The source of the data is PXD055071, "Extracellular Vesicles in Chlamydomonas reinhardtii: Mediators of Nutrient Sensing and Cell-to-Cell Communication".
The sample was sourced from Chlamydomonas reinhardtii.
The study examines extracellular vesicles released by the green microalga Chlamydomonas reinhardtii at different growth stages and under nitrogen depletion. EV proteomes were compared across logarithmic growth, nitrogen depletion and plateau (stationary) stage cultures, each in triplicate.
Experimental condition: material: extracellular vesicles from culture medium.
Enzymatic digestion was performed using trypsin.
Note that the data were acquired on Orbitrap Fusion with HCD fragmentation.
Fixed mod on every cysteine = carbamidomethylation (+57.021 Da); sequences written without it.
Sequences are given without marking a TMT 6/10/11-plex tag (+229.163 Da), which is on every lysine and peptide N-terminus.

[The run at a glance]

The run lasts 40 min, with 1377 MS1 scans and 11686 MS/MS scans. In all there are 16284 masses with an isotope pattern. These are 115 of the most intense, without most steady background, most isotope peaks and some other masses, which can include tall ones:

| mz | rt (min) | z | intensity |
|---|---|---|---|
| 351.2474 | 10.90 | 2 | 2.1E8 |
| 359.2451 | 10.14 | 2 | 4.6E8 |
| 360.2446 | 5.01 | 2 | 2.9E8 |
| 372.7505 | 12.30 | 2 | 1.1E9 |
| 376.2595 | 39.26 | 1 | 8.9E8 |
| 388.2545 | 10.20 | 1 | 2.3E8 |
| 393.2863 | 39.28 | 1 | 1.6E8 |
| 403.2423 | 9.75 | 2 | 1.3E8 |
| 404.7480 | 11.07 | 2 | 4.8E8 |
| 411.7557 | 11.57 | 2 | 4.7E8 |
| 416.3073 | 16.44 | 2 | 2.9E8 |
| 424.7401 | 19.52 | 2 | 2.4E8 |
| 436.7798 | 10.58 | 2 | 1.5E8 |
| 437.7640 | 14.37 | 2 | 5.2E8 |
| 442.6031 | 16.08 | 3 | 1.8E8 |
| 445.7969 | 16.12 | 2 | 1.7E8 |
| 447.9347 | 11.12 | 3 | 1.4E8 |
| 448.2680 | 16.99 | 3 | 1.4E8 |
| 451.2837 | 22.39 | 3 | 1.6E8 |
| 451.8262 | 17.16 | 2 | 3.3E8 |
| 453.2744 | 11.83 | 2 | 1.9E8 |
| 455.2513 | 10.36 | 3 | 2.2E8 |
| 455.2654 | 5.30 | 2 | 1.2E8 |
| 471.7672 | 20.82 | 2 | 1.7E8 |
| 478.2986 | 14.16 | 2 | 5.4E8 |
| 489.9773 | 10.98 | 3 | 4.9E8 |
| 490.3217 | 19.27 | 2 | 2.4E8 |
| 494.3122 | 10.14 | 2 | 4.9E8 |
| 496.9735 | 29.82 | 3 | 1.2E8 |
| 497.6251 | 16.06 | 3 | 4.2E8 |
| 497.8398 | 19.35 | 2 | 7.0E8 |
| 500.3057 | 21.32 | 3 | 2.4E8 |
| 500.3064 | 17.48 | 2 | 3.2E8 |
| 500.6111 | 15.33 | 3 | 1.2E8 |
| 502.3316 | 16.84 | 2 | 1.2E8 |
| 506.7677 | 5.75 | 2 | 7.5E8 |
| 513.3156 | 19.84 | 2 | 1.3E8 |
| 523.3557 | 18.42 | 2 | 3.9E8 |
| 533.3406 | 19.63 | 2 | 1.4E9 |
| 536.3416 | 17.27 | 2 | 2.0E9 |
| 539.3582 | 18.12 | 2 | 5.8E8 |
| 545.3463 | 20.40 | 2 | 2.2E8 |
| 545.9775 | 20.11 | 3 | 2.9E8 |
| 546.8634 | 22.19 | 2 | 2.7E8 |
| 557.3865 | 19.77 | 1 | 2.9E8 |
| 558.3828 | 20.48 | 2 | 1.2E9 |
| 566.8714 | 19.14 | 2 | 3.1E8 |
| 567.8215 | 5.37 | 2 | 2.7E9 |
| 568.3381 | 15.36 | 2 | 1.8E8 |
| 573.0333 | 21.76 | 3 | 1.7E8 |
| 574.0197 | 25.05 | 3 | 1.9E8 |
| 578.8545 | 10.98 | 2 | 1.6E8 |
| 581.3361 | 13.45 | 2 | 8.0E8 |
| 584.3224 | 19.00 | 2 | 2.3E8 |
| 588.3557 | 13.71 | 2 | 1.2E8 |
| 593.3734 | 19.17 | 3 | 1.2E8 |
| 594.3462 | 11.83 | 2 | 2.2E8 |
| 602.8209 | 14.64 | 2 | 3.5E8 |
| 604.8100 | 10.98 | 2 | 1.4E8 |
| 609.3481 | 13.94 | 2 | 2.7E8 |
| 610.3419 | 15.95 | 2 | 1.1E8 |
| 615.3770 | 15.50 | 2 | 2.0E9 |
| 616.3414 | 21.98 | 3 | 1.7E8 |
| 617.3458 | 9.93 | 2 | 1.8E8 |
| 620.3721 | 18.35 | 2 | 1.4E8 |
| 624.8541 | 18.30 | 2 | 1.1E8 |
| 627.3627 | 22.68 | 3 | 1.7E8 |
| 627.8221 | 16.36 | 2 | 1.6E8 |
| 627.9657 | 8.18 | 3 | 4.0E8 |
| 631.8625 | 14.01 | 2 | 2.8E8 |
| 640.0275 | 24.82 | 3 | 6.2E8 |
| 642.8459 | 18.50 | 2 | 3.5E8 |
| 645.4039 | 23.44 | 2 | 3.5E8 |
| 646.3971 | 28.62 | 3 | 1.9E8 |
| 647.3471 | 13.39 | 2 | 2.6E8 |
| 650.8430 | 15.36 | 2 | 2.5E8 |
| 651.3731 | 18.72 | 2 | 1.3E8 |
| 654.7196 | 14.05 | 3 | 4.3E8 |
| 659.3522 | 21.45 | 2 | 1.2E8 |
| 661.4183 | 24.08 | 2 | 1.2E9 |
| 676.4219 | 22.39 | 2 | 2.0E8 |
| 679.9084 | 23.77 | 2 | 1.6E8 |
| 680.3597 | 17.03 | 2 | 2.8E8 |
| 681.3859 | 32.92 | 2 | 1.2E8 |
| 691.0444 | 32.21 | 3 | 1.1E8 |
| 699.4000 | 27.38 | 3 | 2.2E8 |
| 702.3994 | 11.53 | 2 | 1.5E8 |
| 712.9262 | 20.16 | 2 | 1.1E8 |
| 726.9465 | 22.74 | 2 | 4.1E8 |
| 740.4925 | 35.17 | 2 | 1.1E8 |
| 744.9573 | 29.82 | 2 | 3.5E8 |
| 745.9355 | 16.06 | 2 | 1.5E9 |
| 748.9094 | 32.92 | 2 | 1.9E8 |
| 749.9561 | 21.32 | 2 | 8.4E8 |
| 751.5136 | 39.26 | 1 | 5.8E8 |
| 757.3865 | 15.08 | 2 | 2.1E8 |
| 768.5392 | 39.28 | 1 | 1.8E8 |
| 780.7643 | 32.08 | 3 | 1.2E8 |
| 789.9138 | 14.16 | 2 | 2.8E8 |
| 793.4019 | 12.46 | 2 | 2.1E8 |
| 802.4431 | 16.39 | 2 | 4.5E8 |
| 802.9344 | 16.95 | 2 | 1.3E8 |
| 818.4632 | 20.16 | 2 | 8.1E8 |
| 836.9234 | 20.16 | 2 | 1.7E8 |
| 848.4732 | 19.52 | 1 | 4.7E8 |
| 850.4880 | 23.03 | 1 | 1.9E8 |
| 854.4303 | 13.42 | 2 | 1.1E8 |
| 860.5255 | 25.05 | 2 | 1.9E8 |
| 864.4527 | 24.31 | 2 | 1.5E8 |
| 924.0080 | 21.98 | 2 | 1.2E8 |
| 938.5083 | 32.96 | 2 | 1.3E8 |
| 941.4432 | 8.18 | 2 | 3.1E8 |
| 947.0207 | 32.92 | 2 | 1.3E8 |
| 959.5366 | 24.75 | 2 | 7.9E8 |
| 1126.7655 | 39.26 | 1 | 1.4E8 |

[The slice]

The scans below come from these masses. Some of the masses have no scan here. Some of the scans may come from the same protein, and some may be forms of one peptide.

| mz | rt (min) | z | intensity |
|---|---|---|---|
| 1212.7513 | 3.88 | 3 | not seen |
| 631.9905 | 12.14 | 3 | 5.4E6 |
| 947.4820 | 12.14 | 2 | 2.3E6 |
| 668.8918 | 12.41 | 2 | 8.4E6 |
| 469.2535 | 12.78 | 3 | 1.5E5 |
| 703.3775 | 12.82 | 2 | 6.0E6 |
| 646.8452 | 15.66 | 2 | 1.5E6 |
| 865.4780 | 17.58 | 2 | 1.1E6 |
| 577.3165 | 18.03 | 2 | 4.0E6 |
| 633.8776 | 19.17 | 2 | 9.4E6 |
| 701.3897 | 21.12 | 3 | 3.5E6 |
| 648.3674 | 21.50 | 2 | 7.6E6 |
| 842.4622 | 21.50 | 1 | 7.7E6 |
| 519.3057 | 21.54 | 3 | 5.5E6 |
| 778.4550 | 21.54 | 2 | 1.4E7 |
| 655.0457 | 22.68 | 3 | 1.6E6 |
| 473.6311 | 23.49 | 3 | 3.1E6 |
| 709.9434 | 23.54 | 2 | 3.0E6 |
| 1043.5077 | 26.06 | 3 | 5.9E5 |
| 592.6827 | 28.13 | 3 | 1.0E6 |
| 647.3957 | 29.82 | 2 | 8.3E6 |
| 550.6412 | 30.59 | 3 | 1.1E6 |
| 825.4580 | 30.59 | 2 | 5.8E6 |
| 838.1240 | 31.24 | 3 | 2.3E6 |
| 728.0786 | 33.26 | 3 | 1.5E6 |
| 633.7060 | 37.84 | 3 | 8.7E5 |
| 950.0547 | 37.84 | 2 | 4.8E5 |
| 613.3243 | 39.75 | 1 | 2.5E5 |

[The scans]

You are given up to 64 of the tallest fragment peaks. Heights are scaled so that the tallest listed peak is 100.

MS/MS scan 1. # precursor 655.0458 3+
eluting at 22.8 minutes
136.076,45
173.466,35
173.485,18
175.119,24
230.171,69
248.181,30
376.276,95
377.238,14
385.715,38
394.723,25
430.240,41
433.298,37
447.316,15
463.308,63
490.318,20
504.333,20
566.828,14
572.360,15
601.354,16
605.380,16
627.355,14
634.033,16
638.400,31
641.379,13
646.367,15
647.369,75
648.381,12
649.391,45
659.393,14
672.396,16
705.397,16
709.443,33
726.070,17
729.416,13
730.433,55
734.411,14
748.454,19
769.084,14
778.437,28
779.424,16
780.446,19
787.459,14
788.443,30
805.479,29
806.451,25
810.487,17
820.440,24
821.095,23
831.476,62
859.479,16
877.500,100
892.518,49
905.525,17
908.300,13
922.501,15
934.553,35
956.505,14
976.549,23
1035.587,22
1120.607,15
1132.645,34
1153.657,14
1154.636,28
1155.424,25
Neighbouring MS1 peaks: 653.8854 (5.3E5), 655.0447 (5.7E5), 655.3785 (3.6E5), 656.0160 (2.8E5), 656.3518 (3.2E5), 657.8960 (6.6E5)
Rank 1: AALSSATPTGPAAGPLPVR (good)
Source protein: C-type lectin domain-containing protein (CHLRE_01g002861v5, A0A2K3E4Z2)
Fragment matches: {"intact tag": 230.171, "b7": 831.476, "b6": 730.433, "y10": 934.553, "y12": 1132.645, "y7": 709.443, "y6": 638.400, "y1": 175.119, "y11": 1035.587, "b4": 572.360, "y12^2+": 566.828, "b5": 659.393, "b5-18": 641.379}

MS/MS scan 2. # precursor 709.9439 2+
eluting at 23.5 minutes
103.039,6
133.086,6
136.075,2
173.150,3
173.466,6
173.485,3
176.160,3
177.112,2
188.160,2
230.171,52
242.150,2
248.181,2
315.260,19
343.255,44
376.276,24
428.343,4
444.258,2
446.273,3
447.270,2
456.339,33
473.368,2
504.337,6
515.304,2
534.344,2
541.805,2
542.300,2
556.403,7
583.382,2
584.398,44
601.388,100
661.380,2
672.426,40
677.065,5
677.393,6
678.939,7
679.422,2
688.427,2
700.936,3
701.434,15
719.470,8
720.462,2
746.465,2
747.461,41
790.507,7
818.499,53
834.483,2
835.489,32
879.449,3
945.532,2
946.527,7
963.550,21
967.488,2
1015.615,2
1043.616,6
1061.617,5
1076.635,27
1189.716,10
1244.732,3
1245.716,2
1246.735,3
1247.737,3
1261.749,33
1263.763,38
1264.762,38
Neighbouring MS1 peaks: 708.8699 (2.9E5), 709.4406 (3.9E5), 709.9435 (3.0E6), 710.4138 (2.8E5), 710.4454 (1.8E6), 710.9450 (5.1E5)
Rank 1: LLQYAPQK (firm)
Source protein: Protein kinase domain-containing protein (CHLRE_12g511850v5, A0A2K3D2I5)
Fragment matches: {"y3": 601.388, "b5": 818.499, "intact tag": 230.171, "b3": 584.398, "b1": 343.255, "b4": 747.461, "y4": 672.426, "b2": 456.339, "y5": 835.489, "y7": 1076.635, "y1": 376.276, "y6": 963.550, "a1": 315.260, "parent-17^2+": 701.434, "a4": 719.470, "a5": 790.507, "y6-17": 946.527, "a3": 556.403, "b7": 1043.616, "y2": 504.337, "a2": 428.343, "parent-18^2+": 700.936, "int LQ": 242.150, "immonium Y": 136.075, "a7": 1015.615}

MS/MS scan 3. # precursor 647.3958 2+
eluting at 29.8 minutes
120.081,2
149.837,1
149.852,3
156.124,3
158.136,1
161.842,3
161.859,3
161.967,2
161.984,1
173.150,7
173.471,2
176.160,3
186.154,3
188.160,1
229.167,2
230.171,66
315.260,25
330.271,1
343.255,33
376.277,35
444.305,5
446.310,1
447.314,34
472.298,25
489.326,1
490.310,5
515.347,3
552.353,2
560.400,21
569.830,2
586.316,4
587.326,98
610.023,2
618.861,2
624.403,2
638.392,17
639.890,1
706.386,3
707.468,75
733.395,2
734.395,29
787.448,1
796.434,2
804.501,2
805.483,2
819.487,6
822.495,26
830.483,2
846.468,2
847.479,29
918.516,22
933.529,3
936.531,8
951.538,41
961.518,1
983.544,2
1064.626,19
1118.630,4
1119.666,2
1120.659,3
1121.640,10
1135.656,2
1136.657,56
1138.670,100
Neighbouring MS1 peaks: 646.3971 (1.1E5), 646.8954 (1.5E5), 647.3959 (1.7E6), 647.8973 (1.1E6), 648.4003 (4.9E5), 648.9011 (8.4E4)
Rank 1: IEDFLAK (firm)
Source protein: Cytoplasmic dynein 2 heavy chain 1 (DHC1B, Q9SMH5)
Fragment matches: {"b3": 587.326, "y4": 707.468, "intact tag": 230.171, "y6": 951.538, "y1": 376.277, "y2": 447.314, "b1": 343.255, "b5": 847.479, "b4": 734.395, "y5": 822.495, "b2": 472.298, "a1": 315.260, "b6": 918.516, "y3": 560.400, "parent-18^2+": 638.392, "a5": 819.487, "a2": 444.305, "y6-18": 933.529, "immonium F": 120.081}

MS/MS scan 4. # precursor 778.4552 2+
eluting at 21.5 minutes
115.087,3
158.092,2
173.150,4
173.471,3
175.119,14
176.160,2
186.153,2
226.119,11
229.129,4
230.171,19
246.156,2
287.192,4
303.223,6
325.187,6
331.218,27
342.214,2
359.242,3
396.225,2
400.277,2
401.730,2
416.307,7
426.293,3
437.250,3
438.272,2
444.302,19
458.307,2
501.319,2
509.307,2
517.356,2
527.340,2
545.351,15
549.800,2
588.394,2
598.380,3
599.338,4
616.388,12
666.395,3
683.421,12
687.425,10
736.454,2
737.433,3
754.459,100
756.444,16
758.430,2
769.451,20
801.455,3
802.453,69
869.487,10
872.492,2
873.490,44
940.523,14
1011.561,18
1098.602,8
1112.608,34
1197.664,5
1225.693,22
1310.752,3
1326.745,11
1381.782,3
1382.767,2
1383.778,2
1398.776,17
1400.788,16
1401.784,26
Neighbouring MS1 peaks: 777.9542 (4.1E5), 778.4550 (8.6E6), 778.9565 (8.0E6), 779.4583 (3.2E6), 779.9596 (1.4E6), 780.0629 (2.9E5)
Rank 1: TITAADAPQVLAR (firm)
Source protein: EF-hand domain-containing protein (CHLRE_03g200000v5, A8IXR2)
Fragment matches: {"y7": 754.459, "b6": 802.453, "b7": 873.490, "y11": 1112.608, "b1": 331.218, "y12": 1225.693, "parent-18^2+": 769.451, "intact tag": 230.171, "b2": 444.302, "y10": 1011.561, "b3": 545.351, "y1": 175.119, "y9": 940.523, "b4": 616.388, "y6": 683.421, "int PQ": 226.119, "y8": 869.487, "b5": 687.425, "b9": 1098.602, "a2": 416.307, "a1": 303.223, "int PQV": 325.187, "b10": 1197.664, "y2-17": 229.129, "y6-17": 666.395, "y7-17": 737.433, "b12": 1381.782, "y3": 359.242, "b11": 1310.752, "b2-18": 426.293, "b4-18": 598.380, "y6^2+": 342.214, "int PQVL": 438.272, "y2": 246.156, "a4": 588.394, "y1-17": 158.092, "int PQVLA": 509.307, "b3-18": 527.340, "y4": 458.307, "int APQV": 396.225, "a3": 517.356}

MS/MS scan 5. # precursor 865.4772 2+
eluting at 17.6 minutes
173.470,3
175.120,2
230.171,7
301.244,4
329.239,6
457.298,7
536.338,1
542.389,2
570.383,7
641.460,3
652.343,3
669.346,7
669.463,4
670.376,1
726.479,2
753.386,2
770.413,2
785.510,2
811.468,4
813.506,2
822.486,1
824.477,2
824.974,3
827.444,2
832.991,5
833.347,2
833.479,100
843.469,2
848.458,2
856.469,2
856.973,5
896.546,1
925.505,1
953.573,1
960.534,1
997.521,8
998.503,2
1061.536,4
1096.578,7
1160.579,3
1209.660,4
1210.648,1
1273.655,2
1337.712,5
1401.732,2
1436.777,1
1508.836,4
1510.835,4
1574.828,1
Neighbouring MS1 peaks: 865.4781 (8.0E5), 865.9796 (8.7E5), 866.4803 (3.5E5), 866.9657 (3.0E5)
Rank 1: VQIVGSM(+15.99)TPPGSVGR (firm)
Source protein: Cytoplasmic dynein 2 heavy chain 1 (DHC1B, Q9SMH5)
Fragment matches: {"parent-64^2+": 833.479, "b2": 457.298, "b3": 570.383, "y12-64": 1096.578, "intact tag": 230.171, "b1": 329.239, "parent-17^2+": 856.973, "y13-64": 1209.660, "b4": 669.463, "a1": 301.244, "a4": 641.460, "y7-17": 652.343, "y12": 1160.579, "parent-18^2+": 856.469, "b5": 726.479, "y8": 770.413, "a3": 542.389, "y14": 1401.732, "y1": 175.120, "a6": 785.510, "b6": 813.506, "y13": 1273.655, "y8-17": 753.386, "b7-64": 896.546, "b7": 960.534}

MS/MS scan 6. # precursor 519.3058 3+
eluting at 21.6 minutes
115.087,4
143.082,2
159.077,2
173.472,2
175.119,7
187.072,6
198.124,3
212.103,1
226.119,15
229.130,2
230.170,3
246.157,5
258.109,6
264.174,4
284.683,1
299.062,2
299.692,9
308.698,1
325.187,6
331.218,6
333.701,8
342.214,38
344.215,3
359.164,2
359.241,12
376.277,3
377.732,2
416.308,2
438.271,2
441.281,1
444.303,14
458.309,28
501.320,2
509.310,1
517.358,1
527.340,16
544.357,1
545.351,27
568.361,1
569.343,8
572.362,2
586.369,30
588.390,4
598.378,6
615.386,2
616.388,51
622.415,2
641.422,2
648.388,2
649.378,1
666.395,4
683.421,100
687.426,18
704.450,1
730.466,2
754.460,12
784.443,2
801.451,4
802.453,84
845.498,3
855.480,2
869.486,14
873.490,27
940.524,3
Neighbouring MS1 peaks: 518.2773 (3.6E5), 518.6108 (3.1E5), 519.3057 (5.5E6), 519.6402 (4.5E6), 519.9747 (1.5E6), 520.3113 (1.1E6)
The same neutral mass as scan 4, at another charge and at about the same time. Recurring here: scan 4's y2, y3, y4, y6, y6^2+, y7, y8 and y9.
Rank 1: TITAADAPQVLAR (firm)
Source protein: EF-hand domain-containing protein (CHLRE_03g200000v5, A8IXR2)
Fragment matches: {"y6": 683.421, "b6": 802.453, "b4": 616.388, "y6^2+": 342.214, "y5": 586.369, "y4": 458.309, "b3": 545.351, "b7": 873.490, "b5": 687.426, "b3-18": 527.340, "int PQ": 226.119, "y8": 869.486, "b2": 444.303, "y3": 359.241, "y7": 754.460, "y5-17": 569.343, "y6-17^2+": 333.701, "y1": 175.119, "int PQV": 325.187, "b4-18": 598.378, "int AD": 187.072, "int AAD": 258.109, "b1": 331.218, "y2": 246.157, "int AA-28": 115.087, "a4": 588.390, "y6-17": 666.395, "int PQ-28": 198.124, "intact tag": 230.170, "y9": 940.524, "a7": 845.498, "b7-18": 855.480, "a2": 416.308, "int AD-28": 159.077, "y7^2+": 377.732, "y2-17": 229.130, "b6-18": 784.443, "int AA": 143.082, "int PQVL": 438.271, "a3": 517.358, "y4-17": 441.281, "int PQVLA": 509.310}

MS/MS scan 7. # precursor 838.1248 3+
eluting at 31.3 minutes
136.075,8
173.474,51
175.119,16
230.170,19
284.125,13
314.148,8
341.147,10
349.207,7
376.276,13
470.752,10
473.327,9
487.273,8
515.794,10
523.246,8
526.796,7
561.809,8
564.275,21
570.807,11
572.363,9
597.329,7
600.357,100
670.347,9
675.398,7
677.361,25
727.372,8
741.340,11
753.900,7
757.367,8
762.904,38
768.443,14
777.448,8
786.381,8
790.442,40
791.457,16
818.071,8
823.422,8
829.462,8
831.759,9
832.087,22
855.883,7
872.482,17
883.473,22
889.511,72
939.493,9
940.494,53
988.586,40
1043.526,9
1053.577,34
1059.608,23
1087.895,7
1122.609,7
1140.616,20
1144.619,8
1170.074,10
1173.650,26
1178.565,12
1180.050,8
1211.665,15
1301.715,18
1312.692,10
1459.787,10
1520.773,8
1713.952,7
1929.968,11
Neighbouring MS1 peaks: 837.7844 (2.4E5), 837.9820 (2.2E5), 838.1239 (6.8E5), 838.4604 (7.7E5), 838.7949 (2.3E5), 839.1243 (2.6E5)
Rank 1: AEGLPADGLSAQNAVVILNSTSR (firm)
Source protein: Cytoplasmic dynein 2 heavy chain 1 (DHC1B, Q9SMH5)
Fragment matches: {"b4": 600.357, "y8": 889.511, "b8": 940.494, "y9": 988.586, "y7": 790.442, "b9": 1053.577, "y11": 1173.650, "y6": 677.361, "y10": 1059.608, "b7": 883.473, "y5": 564.275, "b10": 1140.616, "intact tag": 230.170, "y12": 1301.715, "y8-17": 872.482, "y1": 175.119, "b11": 1211.665, "b6": 768.443, "int PAD": 284.125, "int PADG": 341.147, "y14": 1459.787, "a4": 572.363, "b3": 487.273, "int AQN": 314.148, "b10-18": 1122.609}

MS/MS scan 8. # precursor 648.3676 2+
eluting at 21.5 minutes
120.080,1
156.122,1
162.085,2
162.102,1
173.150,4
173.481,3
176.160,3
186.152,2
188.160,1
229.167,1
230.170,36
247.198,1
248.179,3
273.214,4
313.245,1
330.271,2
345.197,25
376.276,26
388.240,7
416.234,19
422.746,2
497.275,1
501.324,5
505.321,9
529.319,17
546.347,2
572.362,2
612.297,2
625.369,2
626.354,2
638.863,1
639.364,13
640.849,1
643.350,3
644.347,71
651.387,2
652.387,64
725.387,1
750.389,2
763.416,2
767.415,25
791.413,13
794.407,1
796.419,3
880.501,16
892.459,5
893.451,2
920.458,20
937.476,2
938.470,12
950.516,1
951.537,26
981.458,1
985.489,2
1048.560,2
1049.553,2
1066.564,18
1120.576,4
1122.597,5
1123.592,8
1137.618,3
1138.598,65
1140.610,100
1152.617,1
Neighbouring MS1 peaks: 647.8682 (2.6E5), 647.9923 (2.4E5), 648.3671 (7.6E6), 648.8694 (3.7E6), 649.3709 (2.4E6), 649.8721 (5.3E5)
Rank 1: DALDFEK (firm)
Source protein: Cytoplasmic dynein 2 heavy chain 1 (DHC1B, Q9SMH5)
Fragment matches: {"b4": 644.347, "y3": 652.387, "intact tag": 230.170, "y6": 951.537, "y1": 376.276, "y4": 767.415, "b1": 345.197, "b6": 920.458, "b2": 416.234, "b3": 529.319, "y5": 880.501, "parent-18^2+": 639.364, "b5": 791.413, "y2": 505.321, "a2": 388.240, "a6": 892.459, "a3": 501.324, "y4-17": 750.389, "a5": 763.416, "immonium F": 120.080}

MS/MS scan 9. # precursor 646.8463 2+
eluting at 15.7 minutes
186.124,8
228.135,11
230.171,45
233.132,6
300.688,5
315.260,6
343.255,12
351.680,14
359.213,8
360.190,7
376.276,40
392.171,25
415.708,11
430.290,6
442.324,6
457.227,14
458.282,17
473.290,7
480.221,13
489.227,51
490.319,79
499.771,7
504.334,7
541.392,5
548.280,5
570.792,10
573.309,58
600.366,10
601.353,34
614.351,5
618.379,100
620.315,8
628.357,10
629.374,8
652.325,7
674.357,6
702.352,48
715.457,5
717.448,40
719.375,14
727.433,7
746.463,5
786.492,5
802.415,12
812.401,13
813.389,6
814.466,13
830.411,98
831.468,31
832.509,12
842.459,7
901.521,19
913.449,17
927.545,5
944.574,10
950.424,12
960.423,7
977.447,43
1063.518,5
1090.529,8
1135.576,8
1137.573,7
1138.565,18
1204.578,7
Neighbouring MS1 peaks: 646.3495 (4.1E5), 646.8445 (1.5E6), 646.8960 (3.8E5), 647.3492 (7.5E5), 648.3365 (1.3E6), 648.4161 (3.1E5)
Rank 1: LSATLADCGR (good)
Source protein: RRM domain-containing protein (CHLRE_06g280475v5, A0A2K3DPK2)
Fragment matches: {"intact tag": 230.171, "y3": 392.171, "b7": 901.521, "b1": 343.255, "a1": 315.260, "b2": 430.290, "b5": 715.457, "b6": 786.492}

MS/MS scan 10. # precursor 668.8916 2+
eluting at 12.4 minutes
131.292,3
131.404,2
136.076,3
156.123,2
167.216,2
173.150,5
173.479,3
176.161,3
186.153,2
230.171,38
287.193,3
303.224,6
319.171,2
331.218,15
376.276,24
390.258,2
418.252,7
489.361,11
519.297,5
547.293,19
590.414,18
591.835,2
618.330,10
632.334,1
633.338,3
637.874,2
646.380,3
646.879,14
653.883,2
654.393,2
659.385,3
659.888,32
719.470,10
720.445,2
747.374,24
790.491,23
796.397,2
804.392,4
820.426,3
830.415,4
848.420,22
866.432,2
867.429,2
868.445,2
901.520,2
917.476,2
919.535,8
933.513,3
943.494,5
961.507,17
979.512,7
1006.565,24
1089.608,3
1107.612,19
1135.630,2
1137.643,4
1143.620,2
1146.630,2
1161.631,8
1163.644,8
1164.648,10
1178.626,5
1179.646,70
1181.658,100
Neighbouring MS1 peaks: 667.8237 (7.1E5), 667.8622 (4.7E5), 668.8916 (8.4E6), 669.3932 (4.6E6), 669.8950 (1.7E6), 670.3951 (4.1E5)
Rank 1: TSEAETLK (firm)
Source protein: Cytoplasmic dynein 2 heavy chain 1 (DHC1B, Q9SMH5)
Fragment matches: {"intact tag": 230.171, "parent-18^2+": 659.888, "y1": 376.276, "y7": 1006.565, "b5": 747.374, "y5": 790.491, "b6": 848.420, "b3": 547.293, "y3": 590.414, "b7": 961.507, "b1": 331.218, "y2": 489.361, "b4": 618.330, "y6": 919.535, "b2": 418.252, "a1": 303.224, "b7-18": 943.494, "a3": 519.297, "b6-18": 830.415, "a6": 820.426, "a7": 933.513, "y6-18": 901.520, "a2": 390.258}

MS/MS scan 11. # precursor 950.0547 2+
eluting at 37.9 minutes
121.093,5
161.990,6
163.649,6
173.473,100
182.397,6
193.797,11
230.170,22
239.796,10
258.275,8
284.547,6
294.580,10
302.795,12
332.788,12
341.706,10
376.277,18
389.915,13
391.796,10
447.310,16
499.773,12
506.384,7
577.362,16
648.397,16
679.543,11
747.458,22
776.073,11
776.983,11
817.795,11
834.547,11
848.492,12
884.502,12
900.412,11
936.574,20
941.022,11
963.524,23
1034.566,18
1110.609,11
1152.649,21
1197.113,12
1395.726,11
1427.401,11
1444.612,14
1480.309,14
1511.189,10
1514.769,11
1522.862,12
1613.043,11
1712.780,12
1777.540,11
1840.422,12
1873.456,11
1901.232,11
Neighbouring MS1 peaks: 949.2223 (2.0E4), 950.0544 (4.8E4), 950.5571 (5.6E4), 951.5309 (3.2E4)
Rank 1: FLSAVTDAFTAVAK (firm)
Source protein: EF-hand domain-containing protein (CHLRE_03g200000v5, A8IXR2)
Fragment matches: {"b7": 963.524, "b5": 747.458, "intact tag": 230.170, "y9": 1152.649, "y7": 936.574, "b8": 1034.566, "y1": 376.277, "b3": 577.362, "y2": 447.310, "b4": 648.397, "b6": 848.492, "y13": 1522.862}

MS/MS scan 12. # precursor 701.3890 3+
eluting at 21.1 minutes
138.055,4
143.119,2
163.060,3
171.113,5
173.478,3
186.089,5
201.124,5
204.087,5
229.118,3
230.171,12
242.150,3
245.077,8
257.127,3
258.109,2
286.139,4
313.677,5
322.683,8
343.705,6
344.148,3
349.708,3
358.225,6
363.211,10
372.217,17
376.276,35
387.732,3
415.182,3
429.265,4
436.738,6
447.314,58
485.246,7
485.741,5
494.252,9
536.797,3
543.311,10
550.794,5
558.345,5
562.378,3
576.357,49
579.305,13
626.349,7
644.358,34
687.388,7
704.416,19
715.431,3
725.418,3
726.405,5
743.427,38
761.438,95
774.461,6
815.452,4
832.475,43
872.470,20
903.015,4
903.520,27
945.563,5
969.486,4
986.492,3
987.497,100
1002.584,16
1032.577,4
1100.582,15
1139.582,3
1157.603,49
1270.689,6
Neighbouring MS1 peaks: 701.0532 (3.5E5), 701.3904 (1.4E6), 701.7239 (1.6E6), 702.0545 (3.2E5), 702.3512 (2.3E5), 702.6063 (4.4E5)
Rank 1: QANTVEDIGLAGQEAK (firm)
Source protein: Cytoplasmic dynein 2 heavy chain 1 (DHC1B, Q9SMH5)
Fragment matches: {"b7": 987.497, "y5": 761.438, "y2": 447.314, "y3": 576.357, "b9": 1157.603, "y6": 832.475, "b5": 743.427, "y1": 376.276, "b4": 644.358, "b6": 872.470, "y4": 704.416, "y5-18^2+": 372.217, "y8": 1002.584, "b8": 1100.582, "intact tag": 230.171, "b3": 543.311, "int ED": 245.077, "b4-18": 626.349, "y4-17": 687.388, "y4-18^2+": 343.705, "b10": 1270.689, "y7": 945.563, "y3-18": 558.345, "int TV": 201.124, "int IG": 171.113, "int AN": 186.089, "b5-17": 726.405, "y6-17": 815.452, "int DIG": 286.139, "b7-18": 969.486, "b2": 429.265, "int VE": 229.118, "a5": 715.431, "b5-18": 725.418, "b9-18": 1139.582, "int VED": 344.148, "int GLA": 242.150, "int AGQ": 257.127, "int EDIG": 415.182, "int IG-28": 143.119, "int QE": 258.109}

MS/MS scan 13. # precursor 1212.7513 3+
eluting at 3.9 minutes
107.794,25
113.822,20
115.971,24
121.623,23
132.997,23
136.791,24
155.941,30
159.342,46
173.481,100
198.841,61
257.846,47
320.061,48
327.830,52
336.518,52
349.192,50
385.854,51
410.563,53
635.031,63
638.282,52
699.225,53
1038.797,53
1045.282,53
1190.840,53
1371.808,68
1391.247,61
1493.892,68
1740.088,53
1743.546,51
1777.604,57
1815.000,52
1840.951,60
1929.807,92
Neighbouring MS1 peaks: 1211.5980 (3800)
Rank 1: no peptide assigned

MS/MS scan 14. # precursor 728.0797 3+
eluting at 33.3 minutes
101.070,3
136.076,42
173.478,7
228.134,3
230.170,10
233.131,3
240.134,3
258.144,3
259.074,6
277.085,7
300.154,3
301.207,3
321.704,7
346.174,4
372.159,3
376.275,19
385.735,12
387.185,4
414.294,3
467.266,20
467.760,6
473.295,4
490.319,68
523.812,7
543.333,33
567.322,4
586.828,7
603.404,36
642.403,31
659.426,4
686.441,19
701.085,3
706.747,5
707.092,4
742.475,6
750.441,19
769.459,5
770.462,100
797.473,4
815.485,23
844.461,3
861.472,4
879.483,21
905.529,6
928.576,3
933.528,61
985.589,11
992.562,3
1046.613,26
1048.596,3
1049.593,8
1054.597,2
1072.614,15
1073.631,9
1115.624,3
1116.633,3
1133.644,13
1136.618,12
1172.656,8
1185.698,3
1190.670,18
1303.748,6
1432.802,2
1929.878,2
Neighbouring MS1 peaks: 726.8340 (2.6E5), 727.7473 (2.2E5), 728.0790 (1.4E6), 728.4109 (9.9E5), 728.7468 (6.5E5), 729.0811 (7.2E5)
Rank 1: ALEVQYLSGLEM(+15.99)INK (firm)
Source protein: Cytoplasmic dynein 2 heavy chain 1 (DHC1B, Q9SMH5)
Fragment matches: {"b5": 770.462, "y2": 490.319, "b6": 933.528, "immonium Y": 136.076, "y3": 603.404, "b3": 543.333, "b4": 642.403, "b7": 1046.613, "y5-64": 815.485, "y5": 879.483, "y1": 376.275, "y4": 750.441, "y4-64": 686.441, "b9": 1190.670, "b8": 1133.644, "y8": 1136.618, "y7-64": 985.589, "intact tag": 230.170, "y7": 1049.593, "b9-18": 1172.656, "int EM(+15.99)": 277.085, "a6": 905.529, "int EM(+15.99)-18": 259.074, "b10": 1303.748, "parent-64^3+": 706.747, "y5-18": 861.472, "y2-17": 473.295, "int VQ": 228.134, "b8-18 13C": 1116.633, "b2": 414.294, "int LSG": 258.144, "immonium Q": 101.070, "int GLE": 300.154, "b1": 301.207, "b8-18": 1115.624, "int LSG-18": 240.134, "y6": 992.562, "b11": 1432.802}

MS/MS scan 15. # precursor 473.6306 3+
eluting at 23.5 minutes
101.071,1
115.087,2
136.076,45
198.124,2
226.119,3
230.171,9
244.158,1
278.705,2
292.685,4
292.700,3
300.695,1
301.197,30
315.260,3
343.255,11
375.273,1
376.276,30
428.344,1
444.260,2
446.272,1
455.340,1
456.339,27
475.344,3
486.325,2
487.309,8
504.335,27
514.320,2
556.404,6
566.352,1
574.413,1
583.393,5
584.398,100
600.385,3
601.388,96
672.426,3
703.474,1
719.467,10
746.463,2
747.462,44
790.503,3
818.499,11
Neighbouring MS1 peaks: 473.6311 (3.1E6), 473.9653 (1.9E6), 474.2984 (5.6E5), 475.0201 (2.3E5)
Same neutral mass as scan 2, in a different charge state and at about the same time. Shared peaks include that scan's b2, b3, b4, b5, y1, y2, y3 and y4.
Rank 1: LLQYAPQK (firm)
Source protein: Protein kinase domain-containing protein (CHLRE_12g511850v5, A0A2K3D2I5)
Fragment matches: {"b3": 584.398, "y3": 601.388, "immonium Y": 136.076, "b4": 747.462, "y3^2+": 301.197, "y1": 376.276, "b2": 456.339, "y2": 504.335, "b1": 343.255, "b5": 818.499, "a4": 719.467, "intact tag": 230.171, "y2-17": 487.309, "a3": 556.404, "y3-17^2+": 292.685, "int PQ": 226.119, "y4": 672.426, "a1": 315.260, "a5": 790.503, "y2-18": 486.325, "int PQ-28": 198.124, "a2": 428.344, "immonium Q": 101.071, "y2-17^2+": 244.158}

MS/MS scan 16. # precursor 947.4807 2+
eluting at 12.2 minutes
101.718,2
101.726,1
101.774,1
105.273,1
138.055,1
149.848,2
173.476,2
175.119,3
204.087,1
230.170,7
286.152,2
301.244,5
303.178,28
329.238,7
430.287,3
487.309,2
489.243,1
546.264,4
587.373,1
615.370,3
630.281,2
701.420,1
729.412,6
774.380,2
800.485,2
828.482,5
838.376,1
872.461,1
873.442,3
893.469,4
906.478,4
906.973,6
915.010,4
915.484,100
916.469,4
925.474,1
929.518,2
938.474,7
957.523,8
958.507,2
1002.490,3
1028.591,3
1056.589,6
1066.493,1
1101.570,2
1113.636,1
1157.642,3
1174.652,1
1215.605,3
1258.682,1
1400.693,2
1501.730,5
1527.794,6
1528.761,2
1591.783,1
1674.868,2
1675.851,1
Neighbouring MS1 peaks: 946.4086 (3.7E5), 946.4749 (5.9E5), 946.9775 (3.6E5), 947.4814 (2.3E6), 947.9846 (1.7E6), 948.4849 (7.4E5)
Rank 1: VTGQNVEVTTM(+15.99)ADQR (firm)
Source protein: Cytoplasmic dynein 2 heavy chain 1 (DHC1B, Q9SMH5)
Fragment matches: {"parent-64^2+": 915.484, "y2": 303.178, "b7": 957.523, "b1": 329.238, "intact tag": 230.170, "parent-18^2+": 938.474, "b8": 1056.589, "b13-64": 1527.794, "b5": 729.412, "y14-64": 1501.730, "a1": 301.244, "b6": 828.482, "y1": 175.119, "b2": 430.287, "b4": 615.370, "y9-64": 1002.490, "a8": 1028.591, "y8-64": 873.442, "b9": 1157.642, "y11-64": 1215.605, "y7-64": 774.380, "y2-17": 286.152, "a6": 800.485, "b3": 487.309, "a4": 587.373, "b13": 1591.783, "a5": 701.420, "y7": 838.376, "b10": 1258.682, "y4": 489.243, "y9": 1066.493}

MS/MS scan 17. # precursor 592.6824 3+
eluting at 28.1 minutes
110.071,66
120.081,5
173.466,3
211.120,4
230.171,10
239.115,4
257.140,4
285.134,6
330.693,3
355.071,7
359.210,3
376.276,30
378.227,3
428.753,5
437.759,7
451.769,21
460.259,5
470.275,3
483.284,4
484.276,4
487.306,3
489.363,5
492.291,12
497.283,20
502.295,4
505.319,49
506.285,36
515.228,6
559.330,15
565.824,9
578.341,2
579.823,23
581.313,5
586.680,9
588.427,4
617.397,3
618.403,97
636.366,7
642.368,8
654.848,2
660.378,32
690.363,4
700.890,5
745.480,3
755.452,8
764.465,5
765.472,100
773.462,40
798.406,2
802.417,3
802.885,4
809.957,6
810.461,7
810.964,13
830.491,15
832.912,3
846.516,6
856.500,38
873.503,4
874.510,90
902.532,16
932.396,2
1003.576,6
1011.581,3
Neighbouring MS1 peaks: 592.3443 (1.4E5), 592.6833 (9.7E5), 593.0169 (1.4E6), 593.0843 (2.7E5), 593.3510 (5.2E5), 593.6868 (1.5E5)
Rank 1: ETVTLTHFLEK (firm)
Source protein: Cytoplasmic dynein 2 heavy chain 1 (DHC1B, Q9SMH5)
Fragment matches: {"y4": 765.472, "y3": 618.403, "b6": 874.510, "immonium H": 110.071, "y2": 505.319, "b5": 773.462, "b6-18": 856.500, "b7^2+": 506.285, "b4": 660.378, "y1": 376.276, "b8^2+": 579.823, "y5^2+": 451.769, "b7-18^2+": 497.283, "y5": 902.532, "b3": 559.330, "intact tag": 230.171, "parent-18^3+": 586.680, "b4-18": 642.368, "b5-18": 755.452, "b9^2+": 636.366, "int HF": 285.134, "y6": 1003.576, "a6": 846.516, "immonium F": 120.081, "b2": 460.259, "b10^2+": 700.890, "y6^2+": 502.295, "int HF-28": 257.140, "int TH": 239.115, "int TH-28": 211.120, "y2-18": 487.306, "b1": 359.210}

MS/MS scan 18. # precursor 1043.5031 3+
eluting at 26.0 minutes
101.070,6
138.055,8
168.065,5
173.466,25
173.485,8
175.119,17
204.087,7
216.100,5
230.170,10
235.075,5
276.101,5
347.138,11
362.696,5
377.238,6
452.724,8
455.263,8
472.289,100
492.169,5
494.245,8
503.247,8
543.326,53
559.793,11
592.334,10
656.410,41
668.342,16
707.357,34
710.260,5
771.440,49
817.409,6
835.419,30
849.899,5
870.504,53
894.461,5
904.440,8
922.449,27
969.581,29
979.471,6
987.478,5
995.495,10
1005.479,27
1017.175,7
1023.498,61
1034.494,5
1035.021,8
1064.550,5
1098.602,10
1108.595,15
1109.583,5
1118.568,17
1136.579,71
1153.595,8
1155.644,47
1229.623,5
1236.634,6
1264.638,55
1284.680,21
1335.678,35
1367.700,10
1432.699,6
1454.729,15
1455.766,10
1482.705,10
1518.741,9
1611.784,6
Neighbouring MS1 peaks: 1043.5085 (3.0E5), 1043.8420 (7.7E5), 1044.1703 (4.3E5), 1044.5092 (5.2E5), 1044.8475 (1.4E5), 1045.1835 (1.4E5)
Rank 1: FSQDQSTIQAM(+15.99)QSM(+15.99)EGEVVDLAPTVR (good)
Source protein: Cytoplasmic dynein 2 heavy chain 1 (DHC1B, Q9SMH5)
Fragment matches: {"y4": 472.289, "b8": 1136.579, "b7": 1023.498, "b9": 1264.638, "y8": 870.504, "y5": 543.326, "y7": 771.440, "y11": 1155.644, "y6": 656.410, "b10": 1335.678, "b4": 707.357, "b5": 835.419, "y9": 969.581, "b7-18": 1005.479, "b6": 922.449, "y12": 1284.680, "b8-18": 1118.568, "y1": 175.119, "int QAM(+15.99)": 347.138, "b3": 592.334, "b11": 1482.705, "intact tag": 230.170, "a7": 995.495, "y14": 1518.741, "y4-17": 455.263, "b6-18": 904.440, "immonium Q": 101.070, "b5-18": 817.409, "b1": 377.238, "int SM(+15.99)": 235.075, "int M(+15.99)Q": 276.101, "int SQ": 216.100}

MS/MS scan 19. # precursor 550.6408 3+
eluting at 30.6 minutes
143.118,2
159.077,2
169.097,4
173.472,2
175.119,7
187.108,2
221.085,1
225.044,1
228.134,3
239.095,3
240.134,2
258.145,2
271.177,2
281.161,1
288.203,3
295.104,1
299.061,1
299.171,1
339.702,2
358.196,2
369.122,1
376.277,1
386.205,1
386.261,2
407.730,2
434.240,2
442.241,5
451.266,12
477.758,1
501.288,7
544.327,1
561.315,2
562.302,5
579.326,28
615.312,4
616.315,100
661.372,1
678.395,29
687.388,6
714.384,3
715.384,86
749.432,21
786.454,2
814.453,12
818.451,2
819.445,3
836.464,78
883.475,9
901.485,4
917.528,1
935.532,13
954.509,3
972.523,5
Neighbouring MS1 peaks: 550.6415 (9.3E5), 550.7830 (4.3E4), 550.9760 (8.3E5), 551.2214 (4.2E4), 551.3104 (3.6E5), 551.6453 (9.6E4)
Rank 1: GVDDVVSAVQYLR (firm)
Source protein: Dienelactone hydrolase domain-containing protein (CHLRE_06g258600v5, A0A2K3DMK7)
Fragment matches: {"b4": 616.315, "b5": 715.384, "y7": 836.464, "y5": 678.395, "y4": 579.326, "y6": 749.432, "y8": 935.532, "b6": 814.453, "y3": 451.266, "b7-18": 883.475, "y1": 175.119, "b3": 501.288, "a5": 687.388, "y4-17": 562.302, "b8": 972.523, "b7": 901.485, "int VS-18": 169.097, "y2": 288.203, "int VQ": 228.134, "y7-17": 819.445, "b8-18": 954.509, "y7-18": 818.451, "a6": 786.454, "int SA": 159.077, "b2": 386.261, "y3-17": 434.240, "int VSA": 258.145, "int VS": 187.108, "y5^2+": 339.702, "y2-17": 271.177, "int VSA-18": 240.134, "y4-18": 561.315, "int SAVQ": 386.205, "y8-18": 917.528, "y5-17": 661.372, "int AVQ": 299.171}

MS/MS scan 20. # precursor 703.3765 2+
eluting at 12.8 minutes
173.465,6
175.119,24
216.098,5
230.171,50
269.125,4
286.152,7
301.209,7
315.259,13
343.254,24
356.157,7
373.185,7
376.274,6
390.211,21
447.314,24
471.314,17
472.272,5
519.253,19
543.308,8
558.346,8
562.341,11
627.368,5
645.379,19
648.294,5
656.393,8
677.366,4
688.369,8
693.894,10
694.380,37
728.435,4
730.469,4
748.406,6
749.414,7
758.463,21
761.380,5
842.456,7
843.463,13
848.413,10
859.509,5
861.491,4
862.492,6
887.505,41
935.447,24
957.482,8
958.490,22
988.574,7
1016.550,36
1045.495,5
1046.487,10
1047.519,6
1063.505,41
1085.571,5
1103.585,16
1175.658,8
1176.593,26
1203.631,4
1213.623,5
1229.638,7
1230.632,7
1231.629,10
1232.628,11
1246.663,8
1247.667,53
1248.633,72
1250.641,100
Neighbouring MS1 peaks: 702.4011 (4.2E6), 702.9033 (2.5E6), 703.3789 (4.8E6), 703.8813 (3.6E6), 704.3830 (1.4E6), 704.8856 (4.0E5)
Rank 1: LQSSLEESQR (firm)
Source protein: Cytoplasmic dynein 2 heavy chain 1 (DHC1B, Q9SMH5)
Fragment matches: {"intact tag": 230.171, "y9": 1063.505, "b6": 887.505, "parent-18^2+": 694.380, "b7": 1016.550, "b1": 343.254, "y1": 175.119, "y8": 935.447, "b5": 758.463, "y3": 390.211, "y4": 519.253, "b4": 645.379, "b2": 471.314, "b8": 1103.585, "a1": 315.259, "b9 13C": 1232.628, "y9-17": 1046.487, "b9": 1231.629, "y7": 848.413, "b3": 558.346, "y3-17": 373.185, "y2-17": 286.152, "a6": 859.509, "y6": 761.380, "int QS": 216.098, "y9-18": 1045.495, "b4-18": 627.368, "b8-18": 1085.571, "y5": 648.294, "b9-18": 1213.623, "a5": 730.469}

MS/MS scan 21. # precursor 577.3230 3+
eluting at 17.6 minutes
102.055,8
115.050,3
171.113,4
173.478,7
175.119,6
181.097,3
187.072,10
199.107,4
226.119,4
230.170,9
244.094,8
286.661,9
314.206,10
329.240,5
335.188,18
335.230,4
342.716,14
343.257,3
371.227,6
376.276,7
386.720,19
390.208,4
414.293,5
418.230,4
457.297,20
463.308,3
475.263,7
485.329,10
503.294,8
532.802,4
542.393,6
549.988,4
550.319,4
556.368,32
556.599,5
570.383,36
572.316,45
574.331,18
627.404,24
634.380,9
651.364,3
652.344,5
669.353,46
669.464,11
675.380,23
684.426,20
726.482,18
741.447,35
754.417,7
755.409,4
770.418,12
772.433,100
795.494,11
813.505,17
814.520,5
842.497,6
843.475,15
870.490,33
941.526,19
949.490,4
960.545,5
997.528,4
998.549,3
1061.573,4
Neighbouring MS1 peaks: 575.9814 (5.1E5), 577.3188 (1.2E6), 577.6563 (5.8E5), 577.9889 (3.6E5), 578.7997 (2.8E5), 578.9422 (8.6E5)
The same neutral mass as scan 5, in a different charge state and at about the same time. The peaks in common include scan 5's b1, b2, b3, b6, b7, y1 and y8.
Rank 1: VQIVGSM(+15.99)TPPGSVGR (good)
Source protein: Cytoplasmic dynein 2 heavy chain 1 (DHC1B, Q9SMH5)
Fragment matches: {"y6": 572.316, "b3": 570.383, "b2": 457.297, "y7^2+": 335.188, "b6": 813.505, "y8": 770.418, "b6-18": 795.494, "y6^2+": 286.661, "intact tag": 230.170, "y5": 475.263, "a3": 542.393, "y1": 175.119, "b1": 329.240, "b7": 960.545, "y7-17": 652.344, "y7-18": 651.364}

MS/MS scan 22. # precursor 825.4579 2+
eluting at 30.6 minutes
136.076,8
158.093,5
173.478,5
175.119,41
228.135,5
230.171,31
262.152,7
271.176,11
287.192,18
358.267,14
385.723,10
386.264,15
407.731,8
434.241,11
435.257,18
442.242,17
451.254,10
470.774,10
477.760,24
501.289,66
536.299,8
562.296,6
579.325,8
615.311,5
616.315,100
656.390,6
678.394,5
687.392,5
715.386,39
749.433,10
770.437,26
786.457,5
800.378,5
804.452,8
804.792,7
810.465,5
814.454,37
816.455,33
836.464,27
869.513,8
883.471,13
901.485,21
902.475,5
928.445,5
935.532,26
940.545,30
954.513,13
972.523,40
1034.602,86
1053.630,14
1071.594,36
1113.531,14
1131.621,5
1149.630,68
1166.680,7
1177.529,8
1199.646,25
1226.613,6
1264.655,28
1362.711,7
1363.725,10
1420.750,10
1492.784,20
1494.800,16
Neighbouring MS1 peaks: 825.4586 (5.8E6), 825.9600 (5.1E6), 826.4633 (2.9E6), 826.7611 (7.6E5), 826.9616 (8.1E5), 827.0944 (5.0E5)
Same neutral mass as scan 19, in a different charge state and at about the same time. Shared peaks include that scan's b7, b8, y1, y4, y5, y6, y7 and y8.
Rank 1: GVDDVVSAVQYLR (firm)
Source protein: Dienelactone hydrolase domain-containing protein (CHLRE_06g258600v5, A0A2K3DMK7)
Fragment matches: {"b4": 616.315, "y9": 1034.602, "y10": 1149.630, "b3": 501.289, "y1": 175.119, "b8": 972.523, "b5": 715.386, "b6": 814.454, "b9": 1071.594, "parent-18^2+": 816.455, "intact tag": 230.171, "y11": 1264.655, "y7": 836.464, "y8": 935.532, "b10": 1199.646, "b7": 901.485, "b1": 287.192, "b2": 386.264, "a2": 358.267, "b7-18": 883.471, "b8-18": 954.513, "y3-17": 434.241, "y2-17": 271.176, "y6": 749.433, "y12": 1363.725, "immonium Y": 136.076, "y4": 579.325, "b11": 1362.711, "y4-17": 562.296, "y5": 678.394, "y1-17": 158.093, "a6": 786.457, "y10-18": 1131.621, "int VQ": 228.135, "a5": 687.392}

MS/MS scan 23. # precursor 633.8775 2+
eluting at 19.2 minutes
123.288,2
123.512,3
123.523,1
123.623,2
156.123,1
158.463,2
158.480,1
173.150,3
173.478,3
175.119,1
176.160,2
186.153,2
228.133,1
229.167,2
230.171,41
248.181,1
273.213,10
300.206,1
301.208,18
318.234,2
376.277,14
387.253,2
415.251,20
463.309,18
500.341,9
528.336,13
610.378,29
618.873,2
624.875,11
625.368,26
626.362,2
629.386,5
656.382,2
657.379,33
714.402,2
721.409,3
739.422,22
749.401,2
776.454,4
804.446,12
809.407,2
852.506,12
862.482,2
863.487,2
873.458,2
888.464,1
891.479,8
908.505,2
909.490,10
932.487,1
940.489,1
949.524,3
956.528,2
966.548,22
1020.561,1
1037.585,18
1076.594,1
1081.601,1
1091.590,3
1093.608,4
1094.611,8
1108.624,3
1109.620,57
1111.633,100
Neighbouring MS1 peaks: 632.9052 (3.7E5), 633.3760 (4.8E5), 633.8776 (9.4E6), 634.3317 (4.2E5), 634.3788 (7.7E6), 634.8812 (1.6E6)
Rank 1: ANLEFSK (firm)
Source protein: Cytoplasmic dynein 2 heavy chain 1 (DHC1B, Q9SMH5)
Fragment matches: {"intact tag": 230.171, "b4": 657.379, "y3": 610.378, "parent-17^2+": 625.368, "y4": 739.422, "y6": 966.548, "b2": 415.251, "b1": 301.208, "y2": 463.309, "y1": 376.277, "b3": 528.336, "b5": 804.446, "y5": 852.506, "parent-18^2+": 624.875, "a1": 273.213, "a3": 500.341, "b6": 891.479, "a4": 629.386, "a5": 776.454, "y6-17": 949.524, "y4-18": 721.409, "a2": 387.253, "a6": 863.487, "int NL": 228.133}

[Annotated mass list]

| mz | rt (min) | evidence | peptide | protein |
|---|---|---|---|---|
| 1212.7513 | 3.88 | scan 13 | unknown | - |
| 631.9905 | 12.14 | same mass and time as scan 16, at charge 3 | VTGQNVEVTTM(+15.99)ADQR | DHC1B |
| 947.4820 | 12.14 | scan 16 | VTGQNVEVTTM(+15.99)ADQR | DHC1B |
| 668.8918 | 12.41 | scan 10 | TSEAETLK | DHC1B |
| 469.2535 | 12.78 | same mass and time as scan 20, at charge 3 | LQSSLEESQR | DHC1B |
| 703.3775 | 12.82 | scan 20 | LQSSLEESQR | DHC1B |
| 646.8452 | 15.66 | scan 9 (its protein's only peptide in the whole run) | LSATLADCGR | RRM domain-containing protein (A0A2K3DPK2) (rests on one peptide) |
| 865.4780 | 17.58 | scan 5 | VQIVGSM(+15.99)TPPGSVGR | DHC1B |
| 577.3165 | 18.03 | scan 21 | VQIVGSM(+15.99)TPPGSVGR | DHC1B |
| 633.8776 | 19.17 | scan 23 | ANLEFSK | DHC1B |
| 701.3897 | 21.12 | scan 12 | QANTVEDIGLAGQEAK | DHC1B |
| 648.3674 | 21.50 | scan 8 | DALDFEK | DHC1B |
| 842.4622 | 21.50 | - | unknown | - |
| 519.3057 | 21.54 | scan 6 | TITAADAPQVLAR | EF-hand domain-containing protein (A8IXR2) |
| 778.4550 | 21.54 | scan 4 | TITAADAPQVLAR | EF-hand domain-containing protein (A8IXR2) |
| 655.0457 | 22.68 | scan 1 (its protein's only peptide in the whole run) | AALSSATPTGPAAGPLPVR | C-type lectin domain-containing protein (A0A2K3E4Z2) (rests on one peptide) |
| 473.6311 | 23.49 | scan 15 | LLQYAPQK | Protein kinase domain-containing protein (A0A2K3D2I5) |
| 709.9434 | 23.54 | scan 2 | LLQYAPQK | Protein kinase domain-containing protein (A0A2K3D2I5) |
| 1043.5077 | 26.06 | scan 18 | FSQDQSTIQAM(+15.99)QSM(+15.99)EGEVVDLAPTVR | DHC1B |
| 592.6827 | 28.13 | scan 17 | ETVTLTHFLEK | DHC1B |
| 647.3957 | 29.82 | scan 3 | IEDFLAK | DHC1B |
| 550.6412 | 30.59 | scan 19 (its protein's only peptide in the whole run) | GVDDVVSAVQYLR | Dienelactone hydrolase domain-containing protein (A0A2K3DMK7) (rests on one peptide) |
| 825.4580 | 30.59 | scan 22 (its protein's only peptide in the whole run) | GVDDVVSAVQYLR | Dienelactone hydrolase domain-containing protein (A0A2K3DMK7) (rests on one peptide) |
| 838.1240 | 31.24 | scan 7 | AEGLPADGLSAQNAVVILNSTSR | DHC1B |
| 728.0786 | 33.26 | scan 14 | ALEVQYLSGLEM(+15.99)INK | DHC1B |
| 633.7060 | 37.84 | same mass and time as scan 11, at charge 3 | FLSAVTDAFTAVAK | EF-hand domain-containing protein (A8IXR2) |
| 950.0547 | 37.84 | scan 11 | FLSAVTDAFTAVAK | EF-hand domain-containing protein (A8IXR2) |
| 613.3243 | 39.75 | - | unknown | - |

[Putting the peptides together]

- Scans 3, 5, 7, 8, 10, 12, 14, 16, 17, 18, 20, 21 and 23: 12 peptides of Cytoplasmic dynein 2 heavy chain 1 (DHC1B, Q9SMH5). These scans cover residues 697-703, 809-823, 1014-1029, 1215-1221, 1286-1296, 1529-1554, 2444-2458, 3111-3117, 3132-3141, 3168-3175, 3271-3293 and 3314-3328 of its 4334 residues.
- Scans 4, 6 and 11: 2 peptides of EF-hand domain-containing protein (CHLRE_03g200000v5, A8IXR2). These scans cover residues 71-84 and 88-100 of its 170 residues.